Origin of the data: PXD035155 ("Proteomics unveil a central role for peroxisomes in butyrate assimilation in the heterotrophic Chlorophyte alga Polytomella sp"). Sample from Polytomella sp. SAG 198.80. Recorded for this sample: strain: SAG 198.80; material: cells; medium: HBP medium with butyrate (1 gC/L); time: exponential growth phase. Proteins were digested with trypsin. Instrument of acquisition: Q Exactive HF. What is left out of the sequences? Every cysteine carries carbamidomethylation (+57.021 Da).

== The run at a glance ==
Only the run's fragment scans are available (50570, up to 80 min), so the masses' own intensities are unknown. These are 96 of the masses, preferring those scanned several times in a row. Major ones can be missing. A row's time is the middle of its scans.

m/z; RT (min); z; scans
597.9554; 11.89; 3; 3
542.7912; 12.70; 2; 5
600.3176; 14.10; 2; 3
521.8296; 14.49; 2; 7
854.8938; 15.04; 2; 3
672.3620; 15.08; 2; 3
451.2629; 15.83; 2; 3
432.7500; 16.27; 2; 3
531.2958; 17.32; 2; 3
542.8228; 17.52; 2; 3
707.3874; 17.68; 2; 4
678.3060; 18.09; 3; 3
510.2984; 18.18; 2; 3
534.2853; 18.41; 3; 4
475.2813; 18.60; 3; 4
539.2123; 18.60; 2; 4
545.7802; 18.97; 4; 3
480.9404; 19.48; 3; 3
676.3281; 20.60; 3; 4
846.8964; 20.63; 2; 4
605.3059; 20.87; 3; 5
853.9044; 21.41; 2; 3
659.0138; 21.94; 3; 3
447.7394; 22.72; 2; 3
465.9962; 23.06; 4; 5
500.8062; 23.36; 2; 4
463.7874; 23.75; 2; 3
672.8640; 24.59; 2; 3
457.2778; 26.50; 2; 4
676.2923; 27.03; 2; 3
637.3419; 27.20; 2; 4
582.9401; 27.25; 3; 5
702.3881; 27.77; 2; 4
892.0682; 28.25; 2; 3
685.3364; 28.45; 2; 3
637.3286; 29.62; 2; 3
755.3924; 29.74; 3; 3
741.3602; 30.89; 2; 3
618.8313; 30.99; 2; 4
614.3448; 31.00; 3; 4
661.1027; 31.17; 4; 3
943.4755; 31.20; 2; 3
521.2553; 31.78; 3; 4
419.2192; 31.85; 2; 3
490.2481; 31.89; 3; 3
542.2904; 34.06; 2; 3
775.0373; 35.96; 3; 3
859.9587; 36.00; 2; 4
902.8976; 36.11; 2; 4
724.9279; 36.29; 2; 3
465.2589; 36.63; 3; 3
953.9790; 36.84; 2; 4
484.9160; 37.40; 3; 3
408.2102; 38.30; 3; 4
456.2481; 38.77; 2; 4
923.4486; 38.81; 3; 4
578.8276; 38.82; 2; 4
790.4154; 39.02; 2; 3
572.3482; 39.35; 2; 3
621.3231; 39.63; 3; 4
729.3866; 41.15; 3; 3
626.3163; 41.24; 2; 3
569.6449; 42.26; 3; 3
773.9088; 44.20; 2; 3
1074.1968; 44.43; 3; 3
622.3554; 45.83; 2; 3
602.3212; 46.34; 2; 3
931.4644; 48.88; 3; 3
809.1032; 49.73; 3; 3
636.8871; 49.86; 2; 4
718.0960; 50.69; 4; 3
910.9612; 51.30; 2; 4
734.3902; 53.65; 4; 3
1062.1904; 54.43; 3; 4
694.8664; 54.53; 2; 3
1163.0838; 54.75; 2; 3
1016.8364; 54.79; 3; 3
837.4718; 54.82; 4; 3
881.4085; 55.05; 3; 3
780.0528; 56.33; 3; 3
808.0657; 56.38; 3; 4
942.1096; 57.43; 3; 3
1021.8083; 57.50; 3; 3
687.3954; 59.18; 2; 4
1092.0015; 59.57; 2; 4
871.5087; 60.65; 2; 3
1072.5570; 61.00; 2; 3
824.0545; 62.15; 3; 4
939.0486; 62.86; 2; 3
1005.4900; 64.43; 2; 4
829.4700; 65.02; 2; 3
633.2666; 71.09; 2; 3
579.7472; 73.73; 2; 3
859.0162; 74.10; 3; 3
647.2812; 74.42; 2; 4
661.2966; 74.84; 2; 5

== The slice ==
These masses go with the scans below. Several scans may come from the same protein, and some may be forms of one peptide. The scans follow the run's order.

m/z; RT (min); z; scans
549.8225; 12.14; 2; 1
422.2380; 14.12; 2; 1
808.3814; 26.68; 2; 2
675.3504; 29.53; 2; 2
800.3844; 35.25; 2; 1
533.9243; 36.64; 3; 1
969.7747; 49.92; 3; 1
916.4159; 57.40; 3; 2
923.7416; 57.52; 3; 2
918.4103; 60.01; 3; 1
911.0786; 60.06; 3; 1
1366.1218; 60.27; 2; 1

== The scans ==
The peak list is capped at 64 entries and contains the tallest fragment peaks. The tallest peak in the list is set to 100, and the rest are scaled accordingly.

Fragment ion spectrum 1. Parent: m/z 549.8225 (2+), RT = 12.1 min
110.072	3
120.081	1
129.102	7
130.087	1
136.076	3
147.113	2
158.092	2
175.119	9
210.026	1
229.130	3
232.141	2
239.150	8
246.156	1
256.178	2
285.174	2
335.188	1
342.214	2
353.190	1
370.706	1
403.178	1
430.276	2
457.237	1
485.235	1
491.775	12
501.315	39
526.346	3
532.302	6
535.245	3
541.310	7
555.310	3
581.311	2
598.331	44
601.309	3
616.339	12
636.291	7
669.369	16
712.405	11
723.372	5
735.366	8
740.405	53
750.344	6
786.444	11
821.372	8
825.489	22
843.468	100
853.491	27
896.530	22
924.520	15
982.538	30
Candidates, best first: {"VRGGIDAAIAR": 0.99}
Peak annotations: y1 175.12, y2 246.16, y4 430.28, y5 501.32, y6 616.34, y8 786.44, y9 843.47, b2 256.18, b6 598.33, b7 669.37, b7(2+) 335.19, b8 740.41, b8(2+) 370.71, b9 853.49, b10 924.52, y1-NH3 158.09, y2-NH3 229.13, y3-NH3 342.21, y7-NH3 712.41, y10-NH3 982.54, y10-NH3(2+) 491.78, b2-NH3 239.15, b4-NH3 353.19, b8-NH3 723.37, a9 825.49, a10 896.53, parent-NH3(2+) 541.31

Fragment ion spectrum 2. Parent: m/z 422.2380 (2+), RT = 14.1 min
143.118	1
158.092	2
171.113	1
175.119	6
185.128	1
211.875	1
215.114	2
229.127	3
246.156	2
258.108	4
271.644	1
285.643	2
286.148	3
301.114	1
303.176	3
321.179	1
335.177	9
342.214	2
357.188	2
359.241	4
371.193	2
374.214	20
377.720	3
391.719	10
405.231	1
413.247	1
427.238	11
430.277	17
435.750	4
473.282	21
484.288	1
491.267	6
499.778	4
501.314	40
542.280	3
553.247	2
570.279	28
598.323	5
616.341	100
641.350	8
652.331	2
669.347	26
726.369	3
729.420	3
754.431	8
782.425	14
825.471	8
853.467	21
Compared with scan 1, the neutral mass is about 255.17 Da lighter. The peaks in common include scan 1's y1, y2, y4, y5 and y6. Moved by the same mass: that scan's b9 to 598.32 (b7 here).
Candidates, best first: {"GGIDAAIAR": 0.99}
Peak annotations: y1 175.12, y2 246.16, y3 359.24, y4 430.28, y5 501.31, y6 616.34, y7 729.42, b7 598.32, y1-NH3 158.09, y2-NH3 229.13, y3-NH3 342.21, y4-NH3 413.25, y5-NH3 484.29, GI-CO internal 143.12, GI internal 171.11, AI internal 185.13, DAA internal 258.11, IDAA internal 371.19

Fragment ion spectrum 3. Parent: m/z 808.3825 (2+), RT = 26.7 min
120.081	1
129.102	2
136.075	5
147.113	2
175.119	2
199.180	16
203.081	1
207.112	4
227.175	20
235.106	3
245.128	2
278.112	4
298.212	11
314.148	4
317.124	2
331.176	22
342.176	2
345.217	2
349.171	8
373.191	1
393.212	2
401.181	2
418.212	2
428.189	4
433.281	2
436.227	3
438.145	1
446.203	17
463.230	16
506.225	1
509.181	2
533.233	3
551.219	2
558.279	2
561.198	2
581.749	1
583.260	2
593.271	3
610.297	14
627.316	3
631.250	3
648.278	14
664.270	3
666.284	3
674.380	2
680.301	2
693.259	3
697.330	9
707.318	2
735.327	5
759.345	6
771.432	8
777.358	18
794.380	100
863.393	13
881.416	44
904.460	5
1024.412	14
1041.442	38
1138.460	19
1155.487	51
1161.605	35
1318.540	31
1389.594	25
Candidates, best first: {"LLAYNCSPSFNW(+15.99)K": 0.75}
Peak annotations: y1 147.11, y3 463.23, y4 610.30, y5 697.33, y6 794.38, y7 881.42, y8 1041.44, y9 1155.49, y10 1318.54, y11 1389.59, b2 227.18, b3 298.21, y1-H2O 129.10, y2-H2O 331.18, y3-NH3 446.20, y4-NH3 593.27, y5-NH3 680.30, y6-NH3 777.36, y8-NH3 1024.41, y9-NH3 1138.46, a2 199.18, AY-CO internal 207.11, AY internal 235.11, YN internal 278.11, NW(+15.99) internal 317.12, YNC internal 438.15, AYNC internal 509.18, PSFNW(+15.99) internal 648.28, immonium F 120.08, immonium Y 136.08

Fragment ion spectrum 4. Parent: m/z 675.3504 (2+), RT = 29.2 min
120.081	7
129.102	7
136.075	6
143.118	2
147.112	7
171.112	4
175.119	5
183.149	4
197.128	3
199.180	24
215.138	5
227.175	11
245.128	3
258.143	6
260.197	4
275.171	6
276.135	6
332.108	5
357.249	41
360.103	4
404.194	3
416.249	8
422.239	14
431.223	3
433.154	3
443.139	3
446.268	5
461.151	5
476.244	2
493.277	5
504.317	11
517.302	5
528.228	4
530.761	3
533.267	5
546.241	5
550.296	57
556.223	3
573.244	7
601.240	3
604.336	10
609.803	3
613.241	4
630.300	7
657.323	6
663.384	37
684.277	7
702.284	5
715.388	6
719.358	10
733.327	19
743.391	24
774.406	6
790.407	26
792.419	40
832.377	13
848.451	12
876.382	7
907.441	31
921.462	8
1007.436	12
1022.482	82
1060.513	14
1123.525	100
Candidates, best first: {"LLTDDEIGAFQK": 0.99}
Peak annotations: y1 147.11, y2 275.17, y3 422.24, y4 493.28, y5 550.30, y6 663.38, y7 792.42, y8 907.44, y9 1022.48, y10 1123.53, b2 227.18, y1-H2O 129.10, y2-NH3 258.14, y4-NH3 476.24, y5-NH3 533.27, y7-H2O 774.41, y11-H2O(2+) 609.80, a2 199.18, IG-CO internal 143.12, IG internal 171.11, LT-H2O internal 197.13, LT internal 215.14, FQ internal 276.14, TDD internal 332.11, DDE internal 360.10, GAFQ internal 404.19, TDDE internal 461.15, immonium F 120.08

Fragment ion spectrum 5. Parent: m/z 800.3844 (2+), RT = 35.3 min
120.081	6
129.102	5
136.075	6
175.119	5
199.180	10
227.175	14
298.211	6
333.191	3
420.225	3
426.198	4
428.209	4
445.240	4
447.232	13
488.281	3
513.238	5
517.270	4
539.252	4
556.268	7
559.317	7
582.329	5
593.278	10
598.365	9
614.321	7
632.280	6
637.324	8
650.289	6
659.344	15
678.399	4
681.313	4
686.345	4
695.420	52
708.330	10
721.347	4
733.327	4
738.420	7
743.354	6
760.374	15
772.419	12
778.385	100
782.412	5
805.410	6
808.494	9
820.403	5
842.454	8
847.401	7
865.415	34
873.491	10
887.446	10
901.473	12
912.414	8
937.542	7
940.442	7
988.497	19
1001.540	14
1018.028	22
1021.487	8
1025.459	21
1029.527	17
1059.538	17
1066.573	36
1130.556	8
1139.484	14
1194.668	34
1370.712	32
Candidates, best first: {"LLAYNCSPSFNWK": 0.99}
Peak annotations: y2 333.19, y3 447.23, y6 778.39, y7 865.42, y8 1025.46, y9 1139.48, b2 227.18, b3 298.21, y1-H2O 129.10, y6-H2O 760.37, y7-H2O 847.40, a2 199.18, PSFNW internal 632.28, immonium F 120.08, immonium Y 136.08

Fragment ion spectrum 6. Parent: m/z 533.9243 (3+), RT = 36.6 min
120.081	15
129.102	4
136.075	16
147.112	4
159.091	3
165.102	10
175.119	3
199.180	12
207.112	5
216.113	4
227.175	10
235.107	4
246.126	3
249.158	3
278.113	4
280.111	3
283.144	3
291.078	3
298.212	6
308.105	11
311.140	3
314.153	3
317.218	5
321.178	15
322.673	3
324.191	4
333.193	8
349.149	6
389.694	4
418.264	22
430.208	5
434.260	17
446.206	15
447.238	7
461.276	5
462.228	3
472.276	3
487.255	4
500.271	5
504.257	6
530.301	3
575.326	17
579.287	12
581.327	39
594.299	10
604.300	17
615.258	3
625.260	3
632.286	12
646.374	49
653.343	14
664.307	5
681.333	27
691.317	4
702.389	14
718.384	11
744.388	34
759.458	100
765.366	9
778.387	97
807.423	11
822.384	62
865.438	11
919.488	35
Same neutral mass as scan 5, at another charge. Shared peaks include scan 5's b2, b3, y2, y3 and y6.
Candidates, best first: {"LLAYNCSPSFNWK": 0.99}
Peak annotations: y1 147.11, y2 333.19, y3 447.24, y4 594.30, y5 681.33, y6 778.39, y6(2+) 389.69, b2 227.18, b3 298.21, b4 461.28, b5 575.33, b7 822.38, y1-H2O 129.10, y3-NH3 430.21, y5-NH3 664.31, a2 199.18, AYN internal 349.15, PSFN internal 446.21, PSFNW internal 632.29, immonium F 120.08, immonium Y 136.08, immonium W 159.09

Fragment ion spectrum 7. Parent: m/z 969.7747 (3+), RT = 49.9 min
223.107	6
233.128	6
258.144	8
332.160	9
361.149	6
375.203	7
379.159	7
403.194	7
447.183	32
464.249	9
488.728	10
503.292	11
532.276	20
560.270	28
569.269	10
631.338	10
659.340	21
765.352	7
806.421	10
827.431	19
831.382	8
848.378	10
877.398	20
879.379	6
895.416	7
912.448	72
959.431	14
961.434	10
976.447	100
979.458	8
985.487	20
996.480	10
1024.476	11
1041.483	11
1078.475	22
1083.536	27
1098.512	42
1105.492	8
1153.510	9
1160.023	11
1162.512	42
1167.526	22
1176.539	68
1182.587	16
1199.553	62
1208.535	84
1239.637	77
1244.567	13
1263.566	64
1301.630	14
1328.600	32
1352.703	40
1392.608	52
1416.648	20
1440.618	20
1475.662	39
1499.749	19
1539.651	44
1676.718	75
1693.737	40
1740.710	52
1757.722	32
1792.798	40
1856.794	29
Candidates, best first: {"GLSYAPYADLVW(+31.99)FETGEPNM(+15.99)DEARK": 0.90}
Peak annotations: y4 503.29, y6 765.35, y8 976.45, y8(2+) 488.73, y9 1105.49, y10 1162.51, y11 1263.57, y12 1392.61, y13 1539.65, y14 1757.72, y14(2+) 879.38, y15 1856.79, y18(2+) 1078.48, y19(2+) 1160.02, y20(2+) 1208.54, b3 258.14, y8-CH4SO 912.45, y8-NH3 959.43, y10-CH4SO 1098.51, y12-CH4SO 1328.60, y13-CH4SO 1475.66, y14-CH4SO 1693.74, y14-NH3 1740.71, y15-CH4SO 1792.80, y20-CH4SO(2+) 1176.54, y20-H2O(2+) 1199.55, y24-H2O(2+) 1416.65, b4-H2O 403.19, YAP internal 332.16, PYAD internal 447.18, PYADL internal 560.27, PYADLV internal 659.34

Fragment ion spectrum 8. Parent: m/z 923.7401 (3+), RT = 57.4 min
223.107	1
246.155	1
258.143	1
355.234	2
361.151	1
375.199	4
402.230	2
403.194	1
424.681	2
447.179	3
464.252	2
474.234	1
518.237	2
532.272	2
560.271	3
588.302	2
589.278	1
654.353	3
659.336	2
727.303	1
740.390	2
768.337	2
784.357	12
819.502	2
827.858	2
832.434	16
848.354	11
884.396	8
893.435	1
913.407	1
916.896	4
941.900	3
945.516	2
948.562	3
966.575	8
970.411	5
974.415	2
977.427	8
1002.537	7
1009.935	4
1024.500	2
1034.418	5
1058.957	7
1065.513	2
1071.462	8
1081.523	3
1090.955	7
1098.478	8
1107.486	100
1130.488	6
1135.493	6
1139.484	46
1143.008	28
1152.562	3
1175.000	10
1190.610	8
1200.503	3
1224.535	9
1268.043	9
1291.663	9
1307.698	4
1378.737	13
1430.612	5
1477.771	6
Candidates, best first: {"GLSYAPYADLVWFETGEPNM(+15.99)DEAR with a sodium ion in place of a proton (+21.982 Da) (unlocalised)": 0.40}
Peak annotations: y2 246.16, y3 375.20, y7 848.35, y7(2+) 424.68, y9 1034.42, y18(2+) 1090.96, y19(2+) 1139.48, y20(2+) 1175.00, b3 258.14, y7-CH4SO 784.36, y10-CH4SO 1071.46, y11-CH4SO 1200.50, y18-CH4SO(2+) 1058.96, y19-CH4SO(2+) 1107.49, y19-H2O(2+) 1130.49, y20-CH4SO(2+) 1143.01, b4-H2O 403.19, b5-H2O 474.23

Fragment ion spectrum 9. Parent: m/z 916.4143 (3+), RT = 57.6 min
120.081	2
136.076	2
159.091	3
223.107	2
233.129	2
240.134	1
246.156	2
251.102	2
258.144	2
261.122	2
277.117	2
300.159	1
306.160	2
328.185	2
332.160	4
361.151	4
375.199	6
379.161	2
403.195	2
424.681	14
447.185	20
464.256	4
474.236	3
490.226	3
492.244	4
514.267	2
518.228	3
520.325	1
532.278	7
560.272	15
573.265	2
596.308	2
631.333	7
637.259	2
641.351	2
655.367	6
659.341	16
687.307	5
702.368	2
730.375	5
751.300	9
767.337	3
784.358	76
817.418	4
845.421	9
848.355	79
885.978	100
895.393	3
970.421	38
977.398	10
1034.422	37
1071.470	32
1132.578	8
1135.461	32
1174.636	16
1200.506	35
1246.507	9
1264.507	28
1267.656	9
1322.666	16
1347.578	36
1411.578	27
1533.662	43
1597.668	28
Candidates, best first: {"GLSYAPYADLVWFETGEPNM(+15.99)DEAR": 0.99}
Peak annotations: y2 246.16, y3 375.20, y4 490.23, y5 637.26, y6 751.30, y7 848.36, y7(2+) 424.68, y8 977.40, y9 1034.42, y10 1135.46, y11 1264.51, y12 1411.58, y13 1597.67, b3 258.14, b5 492.24, y5-CH4SO 573.27, y6-CH4SO 687.31, y7-CH4SO 784.36, y9-CH4SO 970.42, y10-CH4SO 1071.47, y11-CH4SO 1200.51, y11-H2O 1246.51, y12-CH4SO 1347.58, y13-CH4SO 1533.66, b3-H2O 240.13, b4-H2O 403.20, b5-H2O 474.24, SY-CO internal 223.11, PY-CO internal 233.13, SY internal 251.10, PY internal 261.12, FE internal 277.12, DLV internal 328.19, YAP internal 332.16, PYAD internal 447.19, DLVW internal 514.27, PYADL internal 560.27, PYADLV internal 659.34, immonium F 120.08, immonium Y 136.08, immonium W 159.09

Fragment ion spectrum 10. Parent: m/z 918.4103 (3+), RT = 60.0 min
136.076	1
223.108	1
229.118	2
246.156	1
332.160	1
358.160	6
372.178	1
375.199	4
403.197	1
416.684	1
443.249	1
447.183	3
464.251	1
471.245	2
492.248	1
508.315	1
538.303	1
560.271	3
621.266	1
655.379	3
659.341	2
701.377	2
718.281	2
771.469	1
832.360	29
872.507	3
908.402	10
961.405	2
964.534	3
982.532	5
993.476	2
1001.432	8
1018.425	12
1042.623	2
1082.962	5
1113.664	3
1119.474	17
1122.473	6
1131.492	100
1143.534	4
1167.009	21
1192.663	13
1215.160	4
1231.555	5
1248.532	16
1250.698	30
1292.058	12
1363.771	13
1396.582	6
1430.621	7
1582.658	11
Relative to scan 9, this peptide measures about 5.99 Da heavier. Shared peaks include scan 9's b5, y2 and y3.
Candidates, best first: {"GLSYAPYADLVWFETGEPNMDEAR + a sodium ion in place of a proton (+21.982 Da) (site open)": 0.90}
Peak annotations: y2 246.16, y3 375.20, y5 621.27, y7 832.36, y7(2+) 416.68, y8 961.41, y9 1018.43, y10 1119.47, y15(2+) 908.40, y17(2+) 1001.43, y18(2+) 1082.96, y19(2+) 1131.49, y20(2+) 1167.01, y21(2+) 1248.53, y22(2+) 1292.06, b5 492.25, y6-NH3 718.28, b4-H2O 403.20, a5 464.25, DL internal 229.12, YAP internal 332.16, PYADL internal 560.27, PYADLV internal 659.34, immonium Y 136.08

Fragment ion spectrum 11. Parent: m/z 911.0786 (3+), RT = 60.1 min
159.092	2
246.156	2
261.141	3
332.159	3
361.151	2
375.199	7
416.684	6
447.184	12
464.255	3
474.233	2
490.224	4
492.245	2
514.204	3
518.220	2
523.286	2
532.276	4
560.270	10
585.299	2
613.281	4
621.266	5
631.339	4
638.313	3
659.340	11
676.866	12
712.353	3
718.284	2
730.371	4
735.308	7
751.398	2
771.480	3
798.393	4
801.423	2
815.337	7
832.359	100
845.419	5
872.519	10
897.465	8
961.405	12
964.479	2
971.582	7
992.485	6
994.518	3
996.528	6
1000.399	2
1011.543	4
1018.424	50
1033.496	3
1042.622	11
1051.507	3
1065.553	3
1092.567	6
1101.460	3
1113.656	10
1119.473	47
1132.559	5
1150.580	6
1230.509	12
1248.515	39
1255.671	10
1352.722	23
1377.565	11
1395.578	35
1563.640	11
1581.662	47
Relative to scan 9, this peptide measures about 16.01 Da lighter. Recurring here: that scan's b5, y2, y3 and y4. Shifted by that mass, divided by the ion's charge: scan 9's y5 to 621.27, y6 to 735.31, y7 to 832.36, y7(2+) to 416.68, y8 to 961.41.
Candidates, best first: {"GLSYAPYADLVWFETGEPNMDEAR": 0.99}
Peak annotations: y2 246.16, y3 375.20, y4 490.22, y5 621.27, y6 735.31, y7 832.36, y7(2+) 416.68, y8 961.41, y9 1018.42, y10 1119.47, y11 1248.52, y12 1395.58, y13 1581.66, b5 492.25, b10 1051.51, b11 1150.58, y6-NH3 718.28, y7-NH3 815.34, y10-H2O 1101.46, y11-H2O 1230.51, y12-H2O 1377.57, y13-H2O 1563.64, b5-H2O 474.23, b10-H2O 1033.50, b11-H2O 1132.56, YAP internal 332.16, PYAD internal 447.18, PYADL internal 560.27, PYADLV internal 659.34, immonium W 159.09

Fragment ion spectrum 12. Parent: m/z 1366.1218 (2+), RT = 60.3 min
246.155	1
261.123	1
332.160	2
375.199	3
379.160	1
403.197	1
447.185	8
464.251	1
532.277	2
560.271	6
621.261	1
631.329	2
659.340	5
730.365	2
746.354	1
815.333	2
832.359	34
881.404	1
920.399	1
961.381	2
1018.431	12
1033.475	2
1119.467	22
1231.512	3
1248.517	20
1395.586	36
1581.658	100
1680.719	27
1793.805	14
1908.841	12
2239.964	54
Same neutral mass as scan 11, in a different charge state and at about the same time. Shared peaks include scan 11's y3, y5, y7, y9, y10, y11, y12 and y13.
Candidates, best first: {"GLSYAPYADLVWFETGEPNMDEAR": 0.99}
Peak annotations: y2 246.16, y3 375.20, y5 621.26, y7 832.36, y9 1018.43, y10 1119.47, y11 1248.52, y12 1395.59, y13 1581.66, y14 1680.72, y15 1793.81, y16 1908.84, y19 2239.96, y7-NH3 815.33, y11-NH3 1231.51, b4-H2O 403.20, b9-H2O 920.40, PY internal 261.12, YAP internal 332.16, PYAD internal 447.19, PYADL internal 560.27, PYADLV internal 659.34

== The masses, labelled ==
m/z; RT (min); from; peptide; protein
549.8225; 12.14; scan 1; VRGGIDAAIAR; Isocitrate lyase (A0A7S0YDB3)
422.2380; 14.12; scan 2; GGIDAAIAR; Isocitrate lyase (A0A7S0YDB3)
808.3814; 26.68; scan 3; LLAYNCSPSFNW(+15.99)K (uncertain); Isocitrate lyase (A0A7S0YDB3), if the peptide is right
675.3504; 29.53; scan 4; LLTDDEIGAFQK; Isocitrate lyase (A0A7S0YDB3)
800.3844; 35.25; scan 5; LLAYNCSPSFNWK; Isocitrate lyase (A0A7S0YDB3)
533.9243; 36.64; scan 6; LLAYNCSPSFNWK; Isocitrate lyase (A0A7S0YDB3)
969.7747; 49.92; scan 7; GLSYAPYADLVW(+31.99)FETGEPNM(+15.99)DEARK; Isocitrate lyase (A0A7S0YDB3)
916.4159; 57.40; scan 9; GLSYAPYADLVWFETGEPNM(+15.99)DEAR; Isocitrate lyase (A0A7S0YDB3)
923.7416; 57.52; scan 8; GLSYAPYADLVWFETGEPNM(+15.99)DEAR with a sodium ion in place of a proton (+21.982 Da); the site is not settled (only a guess); Isocitrate lyase (A0A7S0YDB3), if the peptide is right
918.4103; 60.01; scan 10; GLSYAPYADLVWFETGEPNMDEAR + a sodium ion in place of a proton (+21.982 Da) (site open); Isocitrate lyase (A0A7S0YDB3)
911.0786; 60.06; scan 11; GLSYAPYADLVWFETGEPNMDEAR; Isocitrate lyase (A0A7S0YDB3)
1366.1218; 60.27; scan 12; GLSYAPYADLVWFETGEPNMDEAR; Isocitrate lyase (A0A7S0YDB3)

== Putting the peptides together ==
- Scans 1, 2, 4, 5, 6, 7, 9, 10, 11 and 12: 6 peptides of Isocitrate lyase (PPAR00522_LOCUS6381, A0A7S0YDB3, Polytomella parva). These scans cover residues 23-58, 71-83 and 85-96 of its 186 residues. Scans 3 and 8 may belong here too.